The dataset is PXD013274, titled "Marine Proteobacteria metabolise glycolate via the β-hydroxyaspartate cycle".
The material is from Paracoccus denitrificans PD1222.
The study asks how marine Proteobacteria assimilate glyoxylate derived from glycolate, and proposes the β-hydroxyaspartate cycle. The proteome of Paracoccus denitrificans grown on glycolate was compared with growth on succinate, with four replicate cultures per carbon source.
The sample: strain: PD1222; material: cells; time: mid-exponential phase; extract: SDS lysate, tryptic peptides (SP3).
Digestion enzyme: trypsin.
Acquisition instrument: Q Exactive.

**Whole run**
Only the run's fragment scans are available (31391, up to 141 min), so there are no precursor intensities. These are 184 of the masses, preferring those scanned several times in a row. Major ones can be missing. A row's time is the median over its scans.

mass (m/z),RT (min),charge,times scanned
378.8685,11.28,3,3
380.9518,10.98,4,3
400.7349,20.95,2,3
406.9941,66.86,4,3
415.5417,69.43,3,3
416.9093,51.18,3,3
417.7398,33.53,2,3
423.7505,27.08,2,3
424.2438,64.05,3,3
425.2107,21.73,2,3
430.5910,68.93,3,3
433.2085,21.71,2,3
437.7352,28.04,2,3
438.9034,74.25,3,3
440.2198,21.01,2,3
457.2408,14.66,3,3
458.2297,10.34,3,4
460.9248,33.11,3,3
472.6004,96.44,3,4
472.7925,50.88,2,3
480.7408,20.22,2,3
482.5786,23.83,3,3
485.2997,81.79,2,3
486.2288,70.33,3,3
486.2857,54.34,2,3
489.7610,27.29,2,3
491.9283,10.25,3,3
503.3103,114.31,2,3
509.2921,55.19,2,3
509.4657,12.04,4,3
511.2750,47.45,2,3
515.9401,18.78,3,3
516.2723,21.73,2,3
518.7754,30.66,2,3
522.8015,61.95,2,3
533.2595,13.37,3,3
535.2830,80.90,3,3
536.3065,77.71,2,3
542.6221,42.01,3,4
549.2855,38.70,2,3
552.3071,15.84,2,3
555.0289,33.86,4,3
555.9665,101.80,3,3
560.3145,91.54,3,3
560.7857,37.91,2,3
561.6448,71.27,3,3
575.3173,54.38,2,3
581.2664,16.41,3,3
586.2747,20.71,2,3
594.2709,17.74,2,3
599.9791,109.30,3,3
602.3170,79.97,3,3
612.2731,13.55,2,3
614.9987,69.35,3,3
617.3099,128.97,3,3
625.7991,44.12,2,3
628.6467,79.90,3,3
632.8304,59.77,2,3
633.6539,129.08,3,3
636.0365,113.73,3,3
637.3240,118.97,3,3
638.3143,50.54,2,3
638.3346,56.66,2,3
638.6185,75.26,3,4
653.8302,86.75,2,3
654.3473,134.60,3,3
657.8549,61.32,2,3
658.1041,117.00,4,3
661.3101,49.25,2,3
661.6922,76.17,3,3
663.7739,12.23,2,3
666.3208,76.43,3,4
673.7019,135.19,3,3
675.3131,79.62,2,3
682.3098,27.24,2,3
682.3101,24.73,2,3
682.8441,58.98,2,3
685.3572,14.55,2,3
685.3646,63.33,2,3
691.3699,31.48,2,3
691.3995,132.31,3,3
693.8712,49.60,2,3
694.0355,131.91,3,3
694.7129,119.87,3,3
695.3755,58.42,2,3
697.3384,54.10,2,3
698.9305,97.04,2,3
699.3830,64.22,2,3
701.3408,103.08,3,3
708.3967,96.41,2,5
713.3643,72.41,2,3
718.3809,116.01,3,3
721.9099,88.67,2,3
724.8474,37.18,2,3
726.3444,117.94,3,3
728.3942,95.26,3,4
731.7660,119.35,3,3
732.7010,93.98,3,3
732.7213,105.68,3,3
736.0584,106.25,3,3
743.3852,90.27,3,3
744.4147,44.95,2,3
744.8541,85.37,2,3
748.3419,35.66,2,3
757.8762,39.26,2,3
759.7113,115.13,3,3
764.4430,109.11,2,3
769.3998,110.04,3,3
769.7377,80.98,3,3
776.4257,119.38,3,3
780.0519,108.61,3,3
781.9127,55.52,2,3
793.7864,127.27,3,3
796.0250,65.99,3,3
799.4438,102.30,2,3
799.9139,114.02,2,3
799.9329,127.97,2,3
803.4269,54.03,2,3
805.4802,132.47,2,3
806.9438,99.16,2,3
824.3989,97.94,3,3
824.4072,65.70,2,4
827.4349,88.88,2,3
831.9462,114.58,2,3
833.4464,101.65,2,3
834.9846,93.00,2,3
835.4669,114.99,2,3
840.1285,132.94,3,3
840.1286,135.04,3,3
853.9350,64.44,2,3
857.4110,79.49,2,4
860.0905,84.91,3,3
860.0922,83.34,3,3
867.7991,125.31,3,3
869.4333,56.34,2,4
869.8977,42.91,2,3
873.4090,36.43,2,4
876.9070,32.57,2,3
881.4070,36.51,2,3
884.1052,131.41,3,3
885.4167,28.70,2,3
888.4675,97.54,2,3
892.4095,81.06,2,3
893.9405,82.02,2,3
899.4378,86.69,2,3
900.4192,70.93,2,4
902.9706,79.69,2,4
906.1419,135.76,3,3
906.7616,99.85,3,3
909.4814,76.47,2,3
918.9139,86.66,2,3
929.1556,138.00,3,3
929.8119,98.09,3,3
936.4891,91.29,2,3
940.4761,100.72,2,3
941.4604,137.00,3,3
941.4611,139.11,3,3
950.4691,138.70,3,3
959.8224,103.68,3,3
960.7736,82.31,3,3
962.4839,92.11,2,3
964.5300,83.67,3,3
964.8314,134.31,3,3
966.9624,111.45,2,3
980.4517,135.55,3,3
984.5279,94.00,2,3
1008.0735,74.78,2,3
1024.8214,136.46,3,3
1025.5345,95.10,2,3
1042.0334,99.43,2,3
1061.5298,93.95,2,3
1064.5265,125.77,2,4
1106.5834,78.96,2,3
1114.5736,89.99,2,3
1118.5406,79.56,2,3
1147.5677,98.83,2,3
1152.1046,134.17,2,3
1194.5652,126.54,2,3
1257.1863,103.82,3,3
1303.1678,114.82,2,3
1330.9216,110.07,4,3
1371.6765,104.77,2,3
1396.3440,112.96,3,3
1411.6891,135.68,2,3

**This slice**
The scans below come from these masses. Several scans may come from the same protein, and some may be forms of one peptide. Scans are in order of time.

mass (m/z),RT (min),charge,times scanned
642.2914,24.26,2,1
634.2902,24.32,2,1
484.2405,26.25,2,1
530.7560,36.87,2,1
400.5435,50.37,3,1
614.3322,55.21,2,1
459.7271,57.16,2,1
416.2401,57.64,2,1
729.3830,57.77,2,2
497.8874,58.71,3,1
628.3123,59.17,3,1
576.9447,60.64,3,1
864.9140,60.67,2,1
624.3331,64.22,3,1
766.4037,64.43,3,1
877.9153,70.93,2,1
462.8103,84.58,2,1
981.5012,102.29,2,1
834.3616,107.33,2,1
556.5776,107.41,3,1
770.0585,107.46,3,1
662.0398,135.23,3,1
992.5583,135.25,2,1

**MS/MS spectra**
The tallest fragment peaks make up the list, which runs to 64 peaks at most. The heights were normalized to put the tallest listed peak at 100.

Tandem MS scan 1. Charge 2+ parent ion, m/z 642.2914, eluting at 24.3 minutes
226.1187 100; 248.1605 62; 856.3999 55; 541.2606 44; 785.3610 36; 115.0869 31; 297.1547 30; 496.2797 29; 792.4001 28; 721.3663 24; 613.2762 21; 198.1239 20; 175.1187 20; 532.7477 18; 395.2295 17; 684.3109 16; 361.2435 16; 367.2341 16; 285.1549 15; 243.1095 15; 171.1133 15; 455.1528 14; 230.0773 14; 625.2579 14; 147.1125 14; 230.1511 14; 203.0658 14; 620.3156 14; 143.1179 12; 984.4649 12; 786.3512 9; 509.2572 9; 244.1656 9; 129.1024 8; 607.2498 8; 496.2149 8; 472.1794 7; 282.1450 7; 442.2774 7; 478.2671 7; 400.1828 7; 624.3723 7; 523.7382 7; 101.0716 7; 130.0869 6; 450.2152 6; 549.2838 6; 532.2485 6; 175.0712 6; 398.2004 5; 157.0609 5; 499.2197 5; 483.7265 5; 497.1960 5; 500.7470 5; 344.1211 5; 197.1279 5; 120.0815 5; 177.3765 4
Peak labels: 175.1187 -> y1; 450.2152 -> y3; 613.2762 -> y4; 684.3109 -> y5; 785.3610 -> y6; 856.3999 -> y7; 984.4649 -> y8; 541.2606 -> y9^2+; 203.0658 -> b2; 499.2197 -> b5; 620.3156 -> y5-64; 721.3663 -> y6-64; 792.4001 -> y7-64; 483.7265 -> y8-18^2+; 509.2572 -> y9-64^2+; 532.2485 -> y9-18^2+; 532.7477 -> y9-17^2+; 175.0712 -> a2; 297.1547 -> internal PQA; 398.2004 -> internal PQAT; 101.0716 -> immonium Q
Top candidate: SDPQATAYQM[+15.9949]R [90%]
Protein: Catalase-peroxidase (katG, A1B4Z0)

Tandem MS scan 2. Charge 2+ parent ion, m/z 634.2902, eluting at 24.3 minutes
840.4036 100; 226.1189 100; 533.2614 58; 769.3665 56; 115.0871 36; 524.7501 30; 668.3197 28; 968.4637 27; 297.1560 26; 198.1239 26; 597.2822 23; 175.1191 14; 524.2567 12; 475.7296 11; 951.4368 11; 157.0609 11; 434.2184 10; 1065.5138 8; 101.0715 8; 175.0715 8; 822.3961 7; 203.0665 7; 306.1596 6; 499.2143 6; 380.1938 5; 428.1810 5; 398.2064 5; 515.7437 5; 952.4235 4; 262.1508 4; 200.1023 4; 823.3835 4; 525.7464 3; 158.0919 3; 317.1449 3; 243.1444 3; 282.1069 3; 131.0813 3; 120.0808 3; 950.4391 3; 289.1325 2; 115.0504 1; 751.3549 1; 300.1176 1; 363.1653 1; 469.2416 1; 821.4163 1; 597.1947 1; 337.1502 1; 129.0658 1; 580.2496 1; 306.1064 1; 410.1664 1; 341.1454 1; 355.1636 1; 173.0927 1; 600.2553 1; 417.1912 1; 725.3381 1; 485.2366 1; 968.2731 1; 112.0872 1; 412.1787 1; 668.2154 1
Against scan 1, this peptide measures about 16.00 Da lighter. Shared peaks include scan 1's b2, b5 and y1. Shifted by that mass: that scan's y3 to 434.2184, y4 to 597.2822, y5 to 668.3197, y6 to 769.3665, y7 to 840.4036.
Peak labels: 175.1191 -> y1; 306.1596 -> y2; 434.2184 -> y3; 597.2822 -> y4; 668.3197 -> y5; 769.3665 -> y6; 840.4036 -> y7; 968.4637 -> y8; 1065.5138 -> y9; 533.2614 -> y9^2+; 203.0665 -> b2; 300.1176 -> b3; 428.1810 -> b4; 499.2143 -> b5; 158.0919 -> y1-17; 289.1325 -> y2-17; 417.1912 -> y3-17; 580.2496 -> y4-17; 751.3549 -> y6-18; 822.3961 -> y7-18; 823.3835 -> y7-17; 951.4368 -> y8-17; 475.7296 -> y8-18^2+; 524.2567 -> y9-18^2+; 524.7501 -> y9-17^2+; 282.1069 -> b3-18; 410.1664 -> b4-18; 175.0715 -> a2; 173.0927 -> internal AT; 198.1239 -> internal PQ-28; 200.1023 -> internal QA; 226.1189 -> internal PQ; 297.1560 -> internal PQA; 341.1454 -> internal DPQ; 363.1653 -> internal AYQ; 398.2064 -> internal PQAT; 469.2416 -> internal PQATA; 101.0715 -> immonium Q; 112.0872 -> immonium R-17
Top candidate: SDPQATAYQMR [99%]
Protein: Catalase-peroxidase (katG, A1B4Z0)

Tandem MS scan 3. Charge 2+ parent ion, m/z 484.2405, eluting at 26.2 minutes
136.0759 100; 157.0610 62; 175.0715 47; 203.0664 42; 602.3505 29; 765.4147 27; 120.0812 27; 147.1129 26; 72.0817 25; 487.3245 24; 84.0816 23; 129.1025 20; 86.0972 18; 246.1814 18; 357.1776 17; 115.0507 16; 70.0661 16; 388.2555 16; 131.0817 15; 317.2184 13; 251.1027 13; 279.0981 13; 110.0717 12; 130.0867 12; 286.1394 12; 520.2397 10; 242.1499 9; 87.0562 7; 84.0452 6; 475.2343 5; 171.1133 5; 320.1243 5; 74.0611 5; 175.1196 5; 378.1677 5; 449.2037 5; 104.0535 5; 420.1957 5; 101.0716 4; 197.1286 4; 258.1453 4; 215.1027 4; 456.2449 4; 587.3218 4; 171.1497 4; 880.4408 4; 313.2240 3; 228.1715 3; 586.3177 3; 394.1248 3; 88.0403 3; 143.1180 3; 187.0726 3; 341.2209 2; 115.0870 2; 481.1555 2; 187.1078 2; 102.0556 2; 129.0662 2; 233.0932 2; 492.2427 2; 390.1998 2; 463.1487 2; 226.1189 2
Peak labels: 147.1129 -> y1; 246.1814 -> y2; 317.2184 -> y3; 388.2555 -> y4; 487.3245 -> y5; 602.3505 -> y6; 765.4147 -> y7; 880.4408 -> y8; 203.0664 -> b2; 481.1555 -> b4; 129.1025 -> y1-18; 130.0867 -> y1-17; 228.1715 -> y2-18; 463.1487 -> b4-18; 175.0715 -> a2; 475.2343 -> precursor-18^2+; 143.1180 -> internal VA-28; 171.1133 -> internal VA; 187.1078 -> internal DV-28; 215.1027 -> internal DV; 242.1499 -> internal VAA; 251.1027 -> internal DY-28; 279.0981 -> internal DY; 286.1394 -> internal DVA; 341.2209 -> internal VAAV; 357.1776 -> internal DVAA; 378.1677 -> internal YDV; 394.1248 -> internal DYD; 449.2037 -> internal YDVA; 72.0817 -> immonium V; 84.0816 -> immonium K-17; 88.0403 -> immonium D; 136.0759 -> immonium Y
Top candidate: SDYDVAAVK [99%]
Protein: Catalase-peroxidase (katG, A1B4Z0)

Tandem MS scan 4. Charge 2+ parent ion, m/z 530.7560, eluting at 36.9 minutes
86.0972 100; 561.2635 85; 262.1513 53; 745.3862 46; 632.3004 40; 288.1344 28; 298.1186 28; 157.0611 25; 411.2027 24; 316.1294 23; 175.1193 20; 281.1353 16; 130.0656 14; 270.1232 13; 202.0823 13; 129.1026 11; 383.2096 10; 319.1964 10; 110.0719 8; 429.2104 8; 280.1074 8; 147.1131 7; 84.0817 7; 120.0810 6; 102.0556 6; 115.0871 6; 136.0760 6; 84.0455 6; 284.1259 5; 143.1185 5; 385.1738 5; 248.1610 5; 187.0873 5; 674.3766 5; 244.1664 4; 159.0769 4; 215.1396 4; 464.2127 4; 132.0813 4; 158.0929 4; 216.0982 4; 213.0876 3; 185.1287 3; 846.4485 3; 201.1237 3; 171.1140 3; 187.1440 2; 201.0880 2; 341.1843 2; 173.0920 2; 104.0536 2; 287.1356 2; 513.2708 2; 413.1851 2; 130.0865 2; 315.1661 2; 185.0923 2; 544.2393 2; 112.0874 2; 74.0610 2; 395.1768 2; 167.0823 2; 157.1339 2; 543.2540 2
Peak labels: 175.1193 -> y1; 262.1513 -> y2; 464.2127 -> y4; 561.2635 -> y5; 281.1353 -> y5^2+; 632.3004 -> y6; 745.3862 -> y7; 316.1294 -> b2; 429.2104 -> b3; 158.0929 -> y1-17; 543.2540 -> y5-18; 544.2393 -> y5-17; 298.1186 -> b2-18; 411.2027 -> b3-18; 102.0556 -> a1; 288.1344 -> a2; 157.1339 -> internal LA-28; 167.0823 -> internal PS-18; 185.0923 -> internal PS; 185.1287 -> internal LA; 84.0455 -> immonium E-18; 86.0972 -> immonium L/I; 112.0874 -> immonium R-17
Top candidate: EWLAPSDSR [99%]
Protein: Catalase-peroxidase (katG, A1B4Z0)

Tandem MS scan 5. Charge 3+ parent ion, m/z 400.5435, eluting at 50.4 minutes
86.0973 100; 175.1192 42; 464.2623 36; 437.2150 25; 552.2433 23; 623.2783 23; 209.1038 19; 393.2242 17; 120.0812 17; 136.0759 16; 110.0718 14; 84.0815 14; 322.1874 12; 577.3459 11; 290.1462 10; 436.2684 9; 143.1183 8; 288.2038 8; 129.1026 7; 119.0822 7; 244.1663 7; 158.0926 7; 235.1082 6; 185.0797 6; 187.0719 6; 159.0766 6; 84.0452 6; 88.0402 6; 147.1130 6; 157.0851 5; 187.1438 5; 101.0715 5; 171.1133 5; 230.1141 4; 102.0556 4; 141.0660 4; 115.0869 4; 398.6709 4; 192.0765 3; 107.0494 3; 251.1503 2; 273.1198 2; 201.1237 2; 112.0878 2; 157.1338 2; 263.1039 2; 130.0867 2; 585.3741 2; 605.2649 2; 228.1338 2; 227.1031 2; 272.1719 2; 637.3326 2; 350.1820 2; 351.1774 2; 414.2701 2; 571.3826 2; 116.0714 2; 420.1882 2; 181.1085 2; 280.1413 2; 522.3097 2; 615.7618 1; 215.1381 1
Peak labels: 175.1192 -> y1; 290.1462 -> y2; 437.2150 -> y3; 552.2433 -> y4; 623.2783 -> y5; 209.1038 -> b2; 322.1874 -> b3; 393.2242 -> b4; 464.2623 -> b5; 577.3459 -> b6; 158.0926 -> y1-17; 273.1198 -> y2-17; 420.1882 -> y3-17; 605.2649 -> y5-18; 181.1085 -> a2; 436.2684 -> a5; 159.0766 -> internal AD-28; 187.0719 -> internal AD; 235.1082 -> internal DF-28; 251.1503 -> internal HL; 263.1039 -> internal DF; 86.0973 -> immonium L/I; 88.0402 -> immonium D; 110.0718 -> immonium H; 112.0878 -> immonium R-17; 120.0812 -> immonium F
Top candidate: AHLAAIADFDR [99%]
Protein: Glycerophosphoryl diester phosphodiesterase (Pden_2735, A1B5M5)

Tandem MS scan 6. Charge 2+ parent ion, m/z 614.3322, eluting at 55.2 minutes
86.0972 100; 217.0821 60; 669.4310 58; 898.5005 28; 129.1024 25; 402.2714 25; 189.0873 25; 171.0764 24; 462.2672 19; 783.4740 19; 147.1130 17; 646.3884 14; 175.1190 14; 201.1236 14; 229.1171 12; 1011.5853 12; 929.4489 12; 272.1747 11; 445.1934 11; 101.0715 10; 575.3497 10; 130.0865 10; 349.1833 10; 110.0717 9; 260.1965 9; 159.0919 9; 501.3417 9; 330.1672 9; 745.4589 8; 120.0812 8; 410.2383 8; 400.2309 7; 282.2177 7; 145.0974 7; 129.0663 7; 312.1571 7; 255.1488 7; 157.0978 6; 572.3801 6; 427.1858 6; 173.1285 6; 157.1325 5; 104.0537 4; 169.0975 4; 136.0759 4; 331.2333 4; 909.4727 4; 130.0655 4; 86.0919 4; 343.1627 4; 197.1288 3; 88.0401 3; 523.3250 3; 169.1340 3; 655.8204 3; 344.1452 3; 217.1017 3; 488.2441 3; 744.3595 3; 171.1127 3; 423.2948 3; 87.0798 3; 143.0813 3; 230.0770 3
Peak labels: 147.1130 -> y1; 260.1965 -> y2; 331.2333 -> y3; 402.2714 -> y4; 501.3417 -> y5; 572.3801 -> y6; 669.4310 -> y7; 783.4740 -> y8; 898.5005 -> y9; 1011.5853 -> y10; 217.0821 -> b2; 330.1672 -> b3; 445.1934 -> b4; 129.1024 -> y1-18; 130.0865 -> y1-17; 312.1571 -> b3-18; 427.1858 -> b4-18; 189.0873 -> a2; 143.0813 -> internal AA; 169.0975 -> internal PA; 171.1127 -> internal AV; 201.1236 -> internal DL-28; 229.1171 -> internal DL; 230.0770 -> internal DN; 343.1627 -> internal LDN; 344.1452 -> internal DLD; 410.2383 -> internal PAVAA; 523.3250 -> internal PAVAAL; 86.0972 -> immonium L/I; 88.0401 -> immonium D
Top candidate: TDLDNPAVAALK [99%]
Protein: Glycerophosphoryl diester phosphodiesterase (Pden_2735, A1B5M5)

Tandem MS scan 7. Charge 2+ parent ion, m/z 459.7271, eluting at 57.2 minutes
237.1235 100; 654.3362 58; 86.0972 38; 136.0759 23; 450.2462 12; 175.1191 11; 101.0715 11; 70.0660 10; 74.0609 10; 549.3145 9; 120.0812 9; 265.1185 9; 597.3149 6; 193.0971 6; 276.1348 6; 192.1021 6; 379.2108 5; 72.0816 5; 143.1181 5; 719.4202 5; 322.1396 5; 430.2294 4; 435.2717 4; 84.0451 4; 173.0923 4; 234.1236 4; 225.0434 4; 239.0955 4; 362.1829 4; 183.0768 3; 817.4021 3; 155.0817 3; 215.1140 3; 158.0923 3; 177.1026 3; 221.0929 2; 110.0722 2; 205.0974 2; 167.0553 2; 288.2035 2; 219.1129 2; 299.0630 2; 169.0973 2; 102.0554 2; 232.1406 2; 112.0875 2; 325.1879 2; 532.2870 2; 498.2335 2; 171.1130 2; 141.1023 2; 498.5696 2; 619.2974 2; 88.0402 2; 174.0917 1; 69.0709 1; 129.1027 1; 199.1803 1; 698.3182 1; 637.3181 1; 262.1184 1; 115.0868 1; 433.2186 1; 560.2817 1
Peak labels: 175.1191 -> y1; 232.1406 -> y2; 379.2108 -> y3; 450.2462 -> y4; 597.3149 -> y5; 654.3362 -> y6; 817.4021 -> y7; 265.1185 -> b2; 322.1396 -> b3; 158.0923 -> y1-17; 215.1140 -> y2-17; 362.1829 -> y3-17; 433.2186 -> y4-17; 74.0609 -> a1; 237.1235 -> a2; 177.1026 -> internal GF-28; 193.0971 -> internal YG-28; 205.0974 -> internal GF; 219.1129 -> internal FA; 221.0929 -> internal YG; 276.1348 -> internal GFA; 112.0875 -> immonium R-17; 120.0812 -> immonium F; 136.0759 -> immonium Y
Top candidate: TYGFAFGR [99%]
Protein: Catalase-peroxidase (katG, A1B4Z0)

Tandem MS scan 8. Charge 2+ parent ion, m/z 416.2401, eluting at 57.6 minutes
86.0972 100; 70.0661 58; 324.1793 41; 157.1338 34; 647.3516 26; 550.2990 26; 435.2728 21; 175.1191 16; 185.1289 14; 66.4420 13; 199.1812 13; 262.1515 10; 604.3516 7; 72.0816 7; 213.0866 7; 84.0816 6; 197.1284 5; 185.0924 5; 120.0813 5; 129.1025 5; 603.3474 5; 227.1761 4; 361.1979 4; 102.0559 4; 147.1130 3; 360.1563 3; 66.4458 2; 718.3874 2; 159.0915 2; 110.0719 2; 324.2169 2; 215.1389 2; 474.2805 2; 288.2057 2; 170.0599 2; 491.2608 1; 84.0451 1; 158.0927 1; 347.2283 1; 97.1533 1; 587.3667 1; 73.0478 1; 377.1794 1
Peak labels: 175.1191 -> y1; 288.2057 -> y2; 435.2728 -> y3; 550.2990 -> y4; 647.3516 -> y5; 324.1793 -> y5^2+; 718.3874 -> y6; 185.1289 -> b2; 158.0927 -> y1-17; 157.1338 -> a2; 185.0924 -> internal PD-28; 213.0866 -> internal PD; 360.1563 -> internal PDF; 70.0661 -> immonium P; 86.0972 -> immonium L/I; 120.0813 -> immonium F
Top candidate: LAPDFLR [99%]
Protein: Glycerophosphoryl diester phosphodiesterase (Pden_2735, A1B5M5)

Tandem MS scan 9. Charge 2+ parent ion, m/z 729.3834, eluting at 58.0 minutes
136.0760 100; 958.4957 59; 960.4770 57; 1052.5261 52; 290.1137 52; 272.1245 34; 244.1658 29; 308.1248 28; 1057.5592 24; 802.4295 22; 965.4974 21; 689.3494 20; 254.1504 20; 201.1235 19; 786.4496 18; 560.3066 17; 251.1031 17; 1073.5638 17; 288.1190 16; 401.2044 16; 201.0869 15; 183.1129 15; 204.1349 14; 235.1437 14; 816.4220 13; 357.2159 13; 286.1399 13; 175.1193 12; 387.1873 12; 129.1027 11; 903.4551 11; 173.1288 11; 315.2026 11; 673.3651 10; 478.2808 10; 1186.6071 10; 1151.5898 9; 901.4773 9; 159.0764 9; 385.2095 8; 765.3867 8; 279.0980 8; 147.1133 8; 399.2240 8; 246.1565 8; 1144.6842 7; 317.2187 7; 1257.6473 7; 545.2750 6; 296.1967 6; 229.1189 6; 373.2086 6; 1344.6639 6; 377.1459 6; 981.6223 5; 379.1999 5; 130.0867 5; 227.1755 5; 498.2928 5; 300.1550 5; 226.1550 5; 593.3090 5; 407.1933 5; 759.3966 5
Peak labels: 175.1193 -> y1; 246.1565 -> y2; 673.3651 -> y6; 786.4496 -> y7; 901.4773 -> y8; 958.4957 -> y9; 1057.5592 -> y10; 1186.6071 -> y11; 1257.6473 -> y12; 201.1235 -> b2; 401.2044 -> b4; 183.1129 -> b2-18; 254.1504 -> b3-18; 173.1288 -> a2; 244.1658 -> a3; 373.2086 -> a4; 272.1245 -> internal VGD; 286.1399 -> internal EVG; 288.1190 -> internal SAE; 300.1550 -> internal AEV; 385.2095 -> internal VGDL; 387.1873 -> internal SAEV
Top candidate: ISAEVGDLQAEVAR [99%]
Protein: Glycerophosphoryl diester phosphodiesterase (Pden_2735, A1B5M5)

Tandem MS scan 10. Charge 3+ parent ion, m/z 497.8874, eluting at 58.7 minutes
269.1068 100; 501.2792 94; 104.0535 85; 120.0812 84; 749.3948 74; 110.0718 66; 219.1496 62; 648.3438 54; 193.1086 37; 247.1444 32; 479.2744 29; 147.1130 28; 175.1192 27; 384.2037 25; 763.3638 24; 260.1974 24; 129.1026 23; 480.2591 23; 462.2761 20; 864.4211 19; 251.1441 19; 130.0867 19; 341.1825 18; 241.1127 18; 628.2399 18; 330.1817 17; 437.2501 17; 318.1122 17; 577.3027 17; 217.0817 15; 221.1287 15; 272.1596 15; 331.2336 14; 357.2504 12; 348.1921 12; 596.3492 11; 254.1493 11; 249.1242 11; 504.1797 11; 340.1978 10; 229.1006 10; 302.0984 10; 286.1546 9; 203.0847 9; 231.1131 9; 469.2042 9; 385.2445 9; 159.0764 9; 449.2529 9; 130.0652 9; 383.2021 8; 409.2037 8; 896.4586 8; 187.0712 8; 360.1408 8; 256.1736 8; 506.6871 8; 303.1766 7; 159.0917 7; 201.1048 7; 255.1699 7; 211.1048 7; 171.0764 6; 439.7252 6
Peak labels: 147.1130 -> y1; 260.1974 -> y2; 331.2336 -> y3; 462.2761 -> y4; 577.3027 -> y5; 648.3438 -> y6; 763.3638 -> y7; 864.4211 -> y8; 269.1068 -> b2; 628.2399 -> b5; 129.1026 -> y1-18; 130.0867 -> y1-17; 506.6871 -> b9-18^2+; 241.1127 -> a2; 302.0984 -> internal DAD; 318.1122 -> internal ADM; 360.1408 -> internal MPM; 104.0535 -> immonium M; 110.0718 -> immonium H
Top candidate: HMPMMTDADMALK [99%]
Protein: Catalase-peroxidase (katG, A1B4Z0)

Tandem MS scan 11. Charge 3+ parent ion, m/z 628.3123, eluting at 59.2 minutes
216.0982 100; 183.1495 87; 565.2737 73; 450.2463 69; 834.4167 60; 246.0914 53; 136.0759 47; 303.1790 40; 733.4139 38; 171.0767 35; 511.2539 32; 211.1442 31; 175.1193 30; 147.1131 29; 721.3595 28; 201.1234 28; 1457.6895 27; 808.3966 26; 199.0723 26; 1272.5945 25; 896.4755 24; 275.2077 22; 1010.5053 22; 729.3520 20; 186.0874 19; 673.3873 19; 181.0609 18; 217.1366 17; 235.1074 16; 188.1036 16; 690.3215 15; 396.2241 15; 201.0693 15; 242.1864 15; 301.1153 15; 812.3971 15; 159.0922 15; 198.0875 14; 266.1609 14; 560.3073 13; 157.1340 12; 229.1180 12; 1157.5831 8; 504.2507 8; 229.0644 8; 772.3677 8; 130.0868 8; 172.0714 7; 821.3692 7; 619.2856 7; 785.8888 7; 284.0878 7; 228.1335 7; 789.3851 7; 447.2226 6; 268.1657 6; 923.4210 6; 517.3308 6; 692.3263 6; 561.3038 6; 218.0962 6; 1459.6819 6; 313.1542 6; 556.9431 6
Peak labels: 147.1131 -> y1; 275.2077 -> y2; 517.3308 -> y4; 733.4139 -> y6; 896.4755 -> y7; 1010.5053 -> y8; 1157.5831 -> y9; 1272.5945 -> y10; 1457.6895 -> y12; 729.3520 -> y12^2+; 785.8888 -> y13^2+; 834.4167 -> y14^2+; 216.0982 -> b2; 313.1542 -> b3; 130.0868 -> y1-17; 692.3263 -> y11-17^2+; 198.0875 -> b2-18; 199.0723 -> b2-17; 188.1036 -> a2; 268.1657 -> internal PLG; 301.1153 -> internal GQD; 396.2241 -> internal PLGQ; 511.2539 -> internal PLGQD; 136.0759 -> immonium Y
Top candidate: TNPLGQDFNYSEELKK [99%]
Protein: Catalase-peroxidase (katG, A1B4Z0)

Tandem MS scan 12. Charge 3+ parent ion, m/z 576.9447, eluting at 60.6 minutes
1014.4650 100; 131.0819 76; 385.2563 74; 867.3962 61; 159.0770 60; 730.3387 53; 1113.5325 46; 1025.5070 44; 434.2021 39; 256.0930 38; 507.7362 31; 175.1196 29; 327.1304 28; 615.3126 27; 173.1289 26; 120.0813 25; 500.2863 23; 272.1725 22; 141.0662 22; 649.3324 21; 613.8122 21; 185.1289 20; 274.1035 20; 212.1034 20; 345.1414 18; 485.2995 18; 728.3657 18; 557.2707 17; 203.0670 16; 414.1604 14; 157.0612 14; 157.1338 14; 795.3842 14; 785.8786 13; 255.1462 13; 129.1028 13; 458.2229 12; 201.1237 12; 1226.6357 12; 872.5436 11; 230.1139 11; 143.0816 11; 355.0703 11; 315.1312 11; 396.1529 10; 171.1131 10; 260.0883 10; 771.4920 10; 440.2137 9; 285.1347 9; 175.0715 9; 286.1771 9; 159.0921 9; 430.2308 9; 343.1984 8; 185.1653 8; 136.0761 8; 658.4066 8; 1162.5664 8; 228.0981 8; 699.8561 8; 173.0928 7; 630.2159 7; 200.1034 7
Peak labels: 175.1196 -> y1; 272.1725 -> y2; 385.2563 -> y3; 500.2863 -> y4; 615.3126 -> y5; 730.3387 -> y6; 867.3962 -> y7; 434.2021 -> y7^2+; 1014.4650 -> y8; 507.7362 -> y8^2+; 1113.5325 -> y9; 557.2707 -> y9^2+; 613.8122 -> y10^2+; 649.3324 -> y11^2+; 699.8561 -> y12^2+; 728.3657 -> y13^2+; 785.8786 -> y14^2+; 159.0770 -> b2; 274.1035 -> b3; 255.1462 -> y2-17; 141.0662 -> b2-18; 256.0930 -> b3-18; 414.1604 -> b5-18; 131.0819 -> a2; 157.1338 -> internal AL-28; 173.0928 -> internal TA; 175.0715 -> internal SD-28; 185.1289 -> internal AL; 203.0670 -> internal SD; 212.1034 -> internal GTA-18; 230.1139 -> internal GTA; 260.0883 -> internal SDG; 285.1347 -> internal FH; 286.1771 -> internal TAL; 343.1984 -> internal GTAL; 345.1414 -> internal DGTA; 120.0813 -> immonium F
Top candidate: ASDGTALVFHDDDLPR [99%]
Protein: Glycerophosphoryl diester phosphodiesterase (Pden_2735, A1B5M5)

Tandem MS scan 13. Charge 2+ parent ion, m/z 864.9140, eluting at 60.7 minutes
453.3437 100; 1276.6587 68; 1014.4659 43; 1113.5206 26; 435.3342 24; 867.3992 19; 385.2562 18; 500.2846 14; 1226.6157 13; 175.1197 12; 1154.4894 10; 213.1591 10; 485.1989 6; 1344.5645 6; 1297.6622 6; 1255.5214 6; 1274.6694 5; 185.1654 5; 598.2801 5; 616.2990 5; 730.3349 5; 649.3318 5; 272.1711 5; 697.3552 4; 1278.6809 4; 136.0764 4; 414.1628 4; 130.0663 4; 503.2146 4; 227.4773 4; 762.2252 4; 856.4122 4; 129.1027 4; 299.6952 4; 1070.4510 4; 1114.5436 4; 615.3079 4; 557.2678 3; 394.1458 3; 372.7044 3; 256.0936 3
Same neutral mass as scan 12, in a different charge state and at about the same time. The peaks in common include scan 12's y4, y5, y6, y7, y8, y9, y9^2+ and y11^2+.
Peak labels: 175.1197 -> y1; 272.1711 -> y2; 385.2562 -> y3; 500.2846 -> y4; 615.3079 -> y5; 730.3349 -> y6; 867.3992 -> y7; 1014.4659 -> y8; 1113.5206 -> y9; 557.2678 -> y9^2+; 1226.6157 -> y10; 1297.6622 -> y11; 649.3318 -> y11^2+; 503.2146 -> b6; 616.2990 -> b7; 1344.5645 -> b13; 256.0936 -> b3-18; 414.1628 -> b5-18; 485.1989 -> b6-18; 598.2801 -> b7-18; 697.3552 -> b8-18; 856.4122 -> precursor-17^2+; 185.1654 -> internal LV-28; 213.1591 -> internal LV
Top candidate: ASDGTALVFHDDDLPR [99%]
Protein: Glycerophosphoryl diester phosphodiesterase (Pden_2735, A1B5M5)

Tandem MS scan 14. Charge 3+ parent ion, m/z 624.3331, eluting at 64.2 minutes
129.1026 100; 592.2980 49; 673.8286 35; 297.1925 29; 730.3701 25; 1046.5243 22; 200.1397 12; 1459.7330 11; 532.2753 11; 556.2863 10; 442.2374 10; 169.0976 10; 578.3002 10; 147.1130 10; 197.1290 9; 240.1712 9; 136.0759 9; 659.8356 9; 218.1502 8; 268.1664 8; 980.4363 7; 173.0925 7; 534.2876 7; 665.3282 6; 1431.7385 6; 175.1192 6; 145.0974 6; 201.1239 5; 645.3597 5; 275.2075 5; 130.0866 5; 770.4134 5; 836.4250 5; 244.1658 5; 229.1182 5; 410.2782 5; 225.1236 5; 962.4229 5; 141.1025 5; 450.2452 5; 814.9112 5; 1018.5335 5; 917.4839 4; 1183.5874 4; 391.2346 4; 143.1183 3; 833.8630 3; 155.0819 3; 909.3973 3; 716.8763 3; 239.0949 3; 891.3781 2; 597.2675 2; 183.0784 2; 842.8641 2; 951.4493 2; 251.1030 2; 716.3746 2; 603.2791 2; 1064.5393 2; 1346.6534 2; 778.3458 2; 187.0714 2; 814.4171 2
Peak labels: 244.1658 -> y2; 442.2374 -> b4; 556.2863 -> b5; 770.4134 -> b7; 917.4839 -> b8; 1046.5243 -> b9; 1183.5874 -> b10; 592.2980 -> b10^2+; 1346.6534 -> b11; 673.8286 -> b11^2+; 1459.7330 -> b12; 730.3701 -> b12^2+; 814.4171 -> b14^2+; 297.1925 -> y3-18; 450.2452 -> b8-18^2+; 1018.5335 -> a9; 1431.7385 -> a12; 410.2782 -> internal LPAK; 136.0759 -> immonium Y
Top candidate: RVADNITFEHYLPAKP [99%]
Protein: Glycerophosphoryl diester phosphodiesterase (Pden_2735, A1B5M5)

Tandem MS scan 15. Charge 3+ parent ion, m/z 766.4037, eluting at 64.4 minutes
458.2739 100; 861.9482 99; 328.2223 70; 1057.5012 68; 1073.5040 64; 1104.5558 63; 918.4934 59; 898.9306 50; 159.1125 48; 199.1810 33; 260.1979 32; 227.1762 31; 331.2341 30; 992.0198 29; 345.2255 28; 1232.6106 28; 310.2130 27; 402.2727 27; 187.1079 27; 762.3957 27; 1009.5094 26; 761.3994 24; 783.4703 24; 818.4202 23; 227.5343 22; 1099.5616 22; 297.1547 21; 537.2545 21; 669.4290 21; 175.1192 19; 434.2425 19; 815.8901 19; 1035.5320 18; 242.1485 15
Relative to scan 6, the neutral mass is about 1069.54 Da heavier. Shared peaks include scan 6's y2, y3, y4, y7 and y8.
Peak labels: 260.1979 -> y2; 331.2341 -> y3; 402.2727 -> y4; 669.4290 -> y7; 783.4703 -> y8; 818.4202 -> y15^2+; 861.9482 -> y16^2+; 918.4934 -> y17^2+; 992.0198 -> y18^2+; 1035.5320 -> y19^2+; 1099.5616 -> y21^2+; 898.9306 -> b17^2+; 297.1547 -> b4-18; 242.1485 -> internal AVA
Top candidate: VGASFISHDRTDLDNPAVAALK [99%]
Protein: Glycerophosphoryl diester phosphodiesterase (Pden_2735, A1B5M5)

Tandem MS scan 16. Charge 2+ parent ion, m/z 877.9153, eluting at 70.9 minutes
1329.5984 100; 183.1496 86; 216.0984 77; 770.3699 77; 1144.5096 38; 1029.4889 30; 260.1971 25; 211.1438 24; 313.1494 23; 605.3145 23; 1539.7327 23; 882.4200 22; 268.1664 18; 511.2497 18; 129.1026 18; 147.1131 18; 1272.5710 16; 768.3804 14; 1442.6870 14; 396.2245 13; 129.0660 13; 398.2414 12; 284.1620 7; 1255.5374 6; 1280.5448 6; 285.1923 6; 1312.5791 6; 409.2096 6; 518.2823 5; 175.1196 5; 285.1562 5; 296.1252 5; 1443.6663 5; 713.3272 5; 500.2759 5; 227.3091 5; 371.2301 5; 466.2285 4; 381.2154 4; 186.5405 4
Compared with scan 11, this peptide measures about 128.10 Da lighter. Recurring here: that scan's b2, b3 and y1. Moved by the same mass: scan 11's y6 to 605.3145 (y5 here), y7 to 768.3804 (y6 here), y8 to 882.4200 (y7 here), y9 to 1029.4889 (y8 here), y10 to 1144.5096 (y9 here).
Peak labels: 147.1131 -> y1; 260.1971 -> y2; 518.2823 -> y4; 605.3145 -> y5; 768.3804 -> y6; 882.4200 -> y7; 1029.4889 -> y8; 1144.5096 -> y9; 1272.5710 -> y10; 1329.5984 -> y11; 1442.6870 -> y12; 1539.7327 -> y13; 770.3699 -> y13^2+; 216.0984 -> b2; 313.1494 -> b3; 129.1026 -> y1-18; 371.2301 -> y3-18; 500.2759 -> y4-18; 1255.5374 -> y10-17; 1312.5791 -> y11-17; 713.3272 -> y12-17^2+; 296.1252 -> b3-17; 409.2096 -> b4-17; 466.2285 -> b5-17; 285.1562 -> a3; 183.1496 -> internal PL-28; 211.1438 -> internal PL; 268.1664 -> internal PLG; 396.2245 -> internal PLGQ; 511.2497 -> internal PLGQD
Top candidate: TNPLGQDFNYSEELK [99%]
Protein: Catalase-peroxidase (katG, A1B4Z0)

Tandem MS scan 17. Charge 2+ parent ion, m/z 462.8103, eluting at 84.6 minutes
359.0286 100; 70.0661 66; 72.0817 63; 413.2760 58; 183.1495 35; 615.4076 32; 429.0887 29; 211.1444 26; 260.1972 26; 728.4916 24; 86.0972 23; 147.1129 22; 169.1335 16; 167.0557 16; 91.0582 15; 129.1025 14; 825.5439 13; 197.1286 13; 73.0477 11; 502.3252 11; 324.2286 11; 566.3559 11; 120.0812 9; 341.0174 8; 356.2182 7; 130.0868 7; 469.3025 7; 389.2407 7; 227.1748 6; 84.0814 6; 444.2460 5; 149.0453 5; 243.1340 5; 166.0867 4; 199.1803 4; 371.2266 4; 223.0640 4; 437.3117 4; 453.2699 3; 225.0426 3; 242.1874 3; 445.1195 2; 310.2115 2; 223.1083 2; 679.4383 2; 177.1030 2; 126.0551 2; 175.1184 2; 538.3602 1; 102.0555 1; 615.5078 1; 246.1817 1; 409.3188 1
Peak labels: 147.1129 -> y1; 260.1972 -> y2; 389.2407 -> y3; 502.3252 -> y4; 615.4076 -> y5; 728.4916 -> y6; 825.5439 -> y7; 413.2760 -> y7^2+; 197.1286 -> b2; 310.2115 -> b3; 129.1025 -> y1-18; 130.0868 -> y1-17; 242.1874 -> y2-18; 371.2266 -> y3-18; 169.1335 -> a2; 183.1495 -> internal PL-28; 199.1803 -> internal LL-28; 211.1444 -> internal PL; 227.1748 -> internal LL; 243.1340 -> internal IE; 324.2286 -> internal PLL; 356.2182 -> internal LIE; 437.3117 -> internal PLLI; 469.3025 -> internal LLIE; 566.3559 -> internal PLLIE; 679.4383 -> internal PLLIEI; 70.0661 -> immonium P; 72.0817 -> immonium V; 84.0814 -> immonium K-17; 86.0972 -> immonium L/I; 102.0555 -> immonium E
Top candidate: VPLLIEIK [99%]
Protein: Glycerophosphoryl diester phosphodiesterase (Pden_2735, A1B5M5)

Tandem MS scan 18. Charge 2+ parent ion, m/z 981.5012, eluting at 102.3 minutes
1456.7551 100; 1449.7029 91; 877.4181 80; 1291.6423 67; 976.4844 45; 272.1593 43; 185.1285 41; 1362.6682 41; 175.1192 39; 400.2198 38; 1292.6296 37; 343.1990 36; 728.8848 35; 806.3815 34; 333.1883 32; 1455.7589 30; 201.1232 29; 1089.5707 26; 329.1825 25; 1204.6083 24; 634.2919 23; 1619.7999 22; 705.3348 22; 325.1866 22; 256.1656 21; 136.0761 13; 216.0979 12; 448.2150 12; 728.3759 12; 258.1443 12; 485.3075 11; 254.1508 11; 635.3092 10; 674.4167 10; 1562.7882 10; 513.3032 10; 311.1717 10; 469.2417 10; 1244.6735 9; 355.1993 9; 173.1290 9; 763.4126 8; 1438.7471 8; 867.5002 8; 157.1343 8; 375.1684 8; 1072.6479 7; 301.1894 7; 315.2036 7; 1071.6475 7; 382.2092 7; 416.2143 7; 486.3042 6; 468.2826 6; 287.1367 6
Peak labels: 175.1192 -> y1; 333.1883 -> y3; 448.2150 -> y4; 634.2919 -> y5; 705.3348 -> y6; 806.3815 -> y7; 877.4181 -> y8; 976.4844 -> y9; 1089.5707 -> y10; 1204.6083 -> y11; 1291.6423 -> y12; 1362.6682 -> y13; 1449.7029 -> y14; 1562.7882 -> y15; 1619.7999 -> y16; 185.1285 -> b2; 256.1656 -> b3; 343.1990 -> b4; 400.2198 -> b5; 513.3032 -> b6; 325.1866 -> b4-18; 382.2092 -> b5-18; 157.1343 -> a2; 315.2036 -> a4; 485.3075 -> a6; 173.1290 -> internal LS-28; 201.1232 -> internal LS; 216.0979 -> internal ASG; 254.1508 -> internal LSA-18; 258.1443 -> internal SGL; 272.1593 -> internal LSA; 287.1367 -> internal AASG; 329.1825 -> internal ASGL
Top candidate: IAASGLSASDLVATAWDSAR [99%]
Protein: Catalase-peroxidase (katG, A1B4Z0)

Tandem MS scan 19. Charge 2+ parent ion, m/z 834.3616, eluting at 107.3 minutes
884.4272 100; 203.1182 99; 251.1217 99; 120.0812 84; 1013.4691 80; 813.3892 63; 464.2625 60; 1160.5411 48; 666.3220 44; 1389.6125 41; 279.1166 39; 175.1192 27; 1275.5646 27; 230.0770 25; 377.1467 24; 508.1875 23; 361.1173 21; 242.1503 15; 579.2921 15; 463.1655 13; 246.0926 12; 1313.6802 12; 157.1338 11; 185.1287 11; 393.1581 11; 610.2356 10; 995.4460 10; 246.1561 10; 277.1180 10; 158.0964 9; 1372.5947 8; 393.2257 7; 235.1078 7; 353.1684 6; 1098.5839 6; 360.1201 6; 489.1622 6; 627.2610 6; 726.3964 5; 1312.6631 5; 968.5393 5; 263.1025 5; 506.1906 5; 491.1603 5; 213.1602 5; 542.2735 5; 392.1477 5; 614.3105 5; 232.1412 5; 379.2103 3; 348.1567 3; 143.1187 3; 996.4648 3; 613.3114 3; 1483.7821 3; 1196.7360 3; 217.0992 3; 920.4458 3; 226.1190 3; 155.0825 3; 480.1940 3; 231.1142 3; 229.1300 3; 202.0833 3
Peak labels: 175.1192 -> y1; 246.1561 -> y2; 393.2257 -> y3; 464.2625 -> y4; 579.2921 -> y5; 666.3220 -> y6; 813.3892 -> y7; 884.4272 -> y8; 1013.4691 -> y9; 1160.5411 -> y10; 1275.5646 -> y11; 1389.6125 -> y12; 279.1166 -> b2; 393.1581 -> b3; 508.1875 -> b4; 229.1300 -> y2-17; 1372.5947 -> y12-17; 491.1603 -> b4-17; 251.1217 -> a2; 480.1940 -> a4; 202.0833 -> internal ND-28; 217.0992 -> internal FS-18; 230.0770 -> internal ND; 235.1078 -> internal FS; 246.0926 -> internal MN; 263.1025 -> internal DF; 277.1180 -> internal FE; 348.1567 -> internal FEA; 361.1173 -> internal MND; 377.1467 -> internal NDF; 392.1477 -> internal DFE; 506.1906 -> internal NDFE; 120.0812 -> immonium F
Top candidate: FMNDFEAFSDAFAR [99%]
Protein: Catalase-peroxidase (katG, A1B4Z0)

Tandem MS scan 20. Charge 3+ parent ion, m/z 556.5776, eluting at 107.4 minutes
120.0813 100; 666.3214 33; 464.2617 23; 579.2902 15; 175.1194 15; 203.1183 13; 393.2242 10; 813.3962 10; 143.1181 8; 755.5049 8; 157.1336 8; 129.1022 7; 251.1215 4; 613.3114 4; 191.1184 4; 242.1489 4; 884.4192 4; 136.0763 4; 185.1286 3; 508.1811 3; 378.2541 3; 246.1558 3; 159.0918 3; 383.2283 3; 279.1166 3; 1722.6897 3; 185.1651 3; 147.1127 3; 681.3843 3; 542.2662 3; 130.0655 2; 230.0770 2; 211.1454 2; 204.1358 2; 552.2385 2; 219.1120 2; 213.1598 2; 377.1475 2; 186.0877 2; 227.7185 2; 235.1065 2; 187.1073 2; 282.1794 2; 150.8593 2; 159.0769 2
The same neutral mass as scan 19, in a different charge state and at about the same time. Recurring here: scan 19's y1, y2, y3, y4, y5, y6, y7 and y8.
Peak labels: 175.1194 -> y1; 246.1558 -> y2; 393.2242 -> y3; 464.2617 -> y4; 579.2902 -> y5; 666.3214 -> y6; 813.3962 -> y7; 884.4192 -> y8; 279.1166 -> b2; 508.1811 -> b4; 251.1215 -> a2; 191.1184 -> internal AF-28; 219.1120 -> internal AF; 230.0770 -> internal ND; 235.1065 -> internal FS; 377.1475 -> internal NDF; 120.0813 -> immonium F
Top candidate: FMNDFEAFSDAFAR [99%]
Protein: Catalase-peroxidase (katG, A1B4Z0)

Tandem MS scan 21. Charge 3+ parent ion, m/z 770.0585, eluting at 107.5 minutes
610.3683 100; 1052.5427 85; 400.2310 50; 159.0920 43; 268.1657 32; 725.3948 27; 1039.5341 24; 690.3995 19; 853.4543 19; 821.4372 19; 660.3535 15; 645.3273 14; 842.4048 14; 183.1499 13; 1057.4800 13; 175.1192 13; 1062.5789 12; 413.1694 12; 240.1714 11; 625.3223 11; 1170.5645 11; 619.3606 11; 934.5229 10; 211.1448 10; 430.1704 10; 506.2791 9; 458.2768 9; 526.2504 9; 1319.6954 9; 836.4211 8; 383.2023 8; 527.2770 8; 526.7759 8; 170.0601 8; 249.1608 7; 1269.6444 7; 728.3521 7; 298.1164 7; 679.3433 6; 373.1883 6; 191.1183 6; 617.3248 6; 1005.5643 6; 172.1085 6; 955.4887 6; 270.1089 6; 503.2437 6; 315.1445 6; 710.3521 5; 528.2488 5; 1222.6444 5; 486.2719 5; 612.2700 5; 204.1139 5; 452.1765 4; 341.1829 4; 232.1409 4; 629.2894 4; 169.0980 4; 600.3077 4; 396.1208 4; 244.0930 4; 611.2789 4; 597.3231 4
Peak labels: 175.1192 -> y1; 232.1409 -> y2; 400.2310 -> y4; 610.3683 -> y6; 725.3948 -> y7; 853.4543 -> y8; 1039.5341 -> y9; 645.3273 -> b6; 1057.4800 -> b10; 1170.5645 -> b11; 1269.6444 -> b12; 383.2023 -> y4-17; 836.4211 -> y8-17; 528.2488 -> b5-18; 249.1608 -> a2; 169.0980 -> internal PA; 183.1499 -> internal PI-28; 211.1448 -> internal PI; 244.0930 -> internal QD; 268.1657 -> internal LGP; 270.1089 -> internal GPD; 315.1445 -> internal WQ; 413.1694 -> internal PAED; 430.1704 -> internal WQD; 526.2504 -> internal PAEDL; 625.3223 -> internal PAEDLV; 159.0920 -> immonium W
Top candidate: YLGPDVPAEDLVWQDPIPAGR [99%]
Protein: Catalase-peroxidase (katG, A1B4Z0)
Probable co-eluting peptide: FAPGLPLYFEVER (2+), giving 373.1883 -> b4; 486.2719 -> b5; 679.3433 -> y5; 842.4048 -> y6; 955.4887 -> y7; 1052.5427 -> y8; 1222.6444 -> y10; 1319.6954 -> y11

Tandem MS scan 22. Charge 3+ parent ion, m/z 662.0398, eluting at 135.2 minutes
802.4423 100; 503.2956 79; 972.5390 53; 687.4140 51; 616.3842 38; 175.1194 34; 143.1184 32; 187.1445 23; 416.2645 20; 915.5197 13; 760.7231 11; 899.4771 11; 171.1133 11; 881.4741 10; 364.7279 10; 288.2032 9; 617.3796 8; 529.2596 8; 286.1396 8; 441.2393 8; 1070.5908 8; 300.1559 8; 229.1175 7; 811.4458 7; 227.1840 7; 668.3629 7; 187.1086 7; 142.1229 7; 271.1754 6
Peak labels: 175.1194 -> y1; 288.2032 -> y2; 416.2645 -> y3; 503.2956 -> y4; 616.3842 -> y5; 687.4140 -> y6; 802.4423 -> y7; 915.5197 -> y8; 972.5390 -> y9; 529.2596 -> b6; 899.4771 -> b10; 271.1754 -> y2-17; 881.4741 -> b10-18; 187.1445 -> a2; 143.1184 -> internal GL-28; 171.1133 -> internal GL; 187.1086 -> internal VS; 229.1175 -> internal ID; 286.1396 -> internal GID; 300.1559 -> internal EGL
Top candidate: LTGAEGLVSALGIDALSQLR [99%]
Protein: Glycerophosphoryl diester phosphodiesterase (Pden_2735, A1B5M5)

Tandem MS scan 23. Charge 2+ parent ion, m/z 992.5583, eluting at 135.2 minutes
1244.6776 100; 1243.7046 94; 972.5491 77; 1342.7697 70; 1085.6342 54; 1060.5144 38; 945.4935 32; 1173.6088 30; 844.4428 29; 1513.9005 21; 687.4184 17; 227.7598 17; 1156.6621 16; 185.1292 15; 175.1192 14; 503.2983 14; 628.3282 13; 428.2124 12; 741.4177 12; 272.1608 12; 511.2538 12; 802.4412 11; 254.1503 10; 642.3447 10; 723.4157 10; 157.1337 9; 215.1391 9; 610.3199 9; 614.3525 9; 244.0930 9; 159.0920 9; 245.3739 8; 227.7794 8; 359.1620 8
The same neutral mass as scan 22, at another charge and at about the same time. Recurring here: that scan's y1, y4, y6, y7 and y9.
Peak labels: 175.1192 -> y1; 503.2983 -> y4; 687.4184 -> y6; 802.4412 -> y7; 972.5491 -> y9; 1085.6342 -> y10; 1156.6621 -> y11; 1243.7046 -> y12; 1342.7697 -> y13; 215.1391 -> b2; 272.1608 -> b3; 642.3447 -> b7; 741.4177 -> b8; 254.1503 -> b3-18; 511.2538 -> b6-18; 614.3525 -> a7; 157.1337 -> internal AL-28; 185.1292 -> internal AL
Top candidate: LTGAEGLVSALGIDALSQLR [99%]
Protein: Glycerophosphoryl diester phosphodiesterase (Pden_2735, A1B5M5)

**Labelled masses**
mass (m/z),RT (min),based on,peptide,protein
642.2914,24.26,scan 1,SDPQATAYQM[+15.9949]R,katG
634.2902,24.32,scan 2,SDPQATAYQMR,katG
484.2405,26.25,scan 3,SDYDVAAVK,katG
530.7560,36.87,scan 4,EWLAPSDSR,katG
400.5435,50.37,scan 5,AHLAAIADFDR,Glycerophosphoryl diester phosphodiesterase (A1B5M5)
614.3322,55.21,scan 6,TDLDNPAVAALK,Glycerophosphoryl diester phosphodiesterase (A1B5M5)
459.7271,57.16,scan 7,TYGFAFGR,katG
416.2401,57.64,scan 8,LAPDFLR,Glycerophosphoryl diester phosphodiesterase (A1B5M5)
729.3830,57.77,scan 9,ISAEVGDLQAEVAR,Glycerophosphoryl diester phosphodiesterase (A1B5M5)
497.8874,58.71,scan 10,HMPMMTDADMALK,katG
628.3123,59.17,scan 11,TNPLGQDFNYSEELKK,katG
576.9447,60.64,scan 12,ASDGTALVFHDDDLPR,Glycerophosphoryl diester phosphodiesterase (A1B5M5)
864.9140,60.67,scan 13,ASDGTALVFHDDDLPR,Glycerophosphoryl diester phosphodiesterase (A1B5M5)
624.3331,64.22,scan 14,RVADNITFEHYLPAKP,Glycerophosphoryl diester phosphodiesterase (A1B5M5)
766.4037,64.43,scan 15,VGASFISHDRTDLDNPAVAALK,Glycerophosphoryl diester phosphodiesterase (A1B5M5)
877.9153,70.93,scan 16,TNPLGQDFNYSEELK,katG
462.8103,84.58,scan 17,VPLLIEIK,Glycerophosphoryl diester phosphodiesterase (A1B5M5)
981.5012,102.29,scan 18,IAASGLSASDLVATAWDSAR,katG
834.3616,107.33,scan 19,FMNDFEAFSDAFAR,katG
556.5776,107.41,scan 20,FMNDFEAFSDAFAR,katG
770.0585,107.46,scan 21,YLGPDVPAEDLVWQDPIPAGR,katG
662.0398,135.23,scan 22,LTGAEGLVSALGIDALSQLR,Glycerophosphoryl diester phosphodiesterase (A1B5M5)
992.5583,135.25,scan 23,LTGAEGLVSALGIDALSQLR,Glycerophosphoryl diester phosphodiesterase (A1B5M5)

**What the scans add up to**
- Scans 1, 2, 3, 4, 7, 10, 11, 16, 18, 19, 20 and 21: 10 peptides of Catalase-peroxidase (katG, A1B4Z0). These scans cover residues 46-61, 171-178, 195-203, 236-246, 371-383, 395-408, 424-453 and 456-475 of its 725 residues.
- Scans 5, 6, 8, 9, 12, 13, 14, 15, 17, 22 and 23: 9 peptides of Glycerophosphoryl diester phosphodiesterase (Pden_2735, A1B5M5). These scans cover residues 3-9, 47-82, 104-111, 117-130, 182-214 and 236-251 of its 251 residues.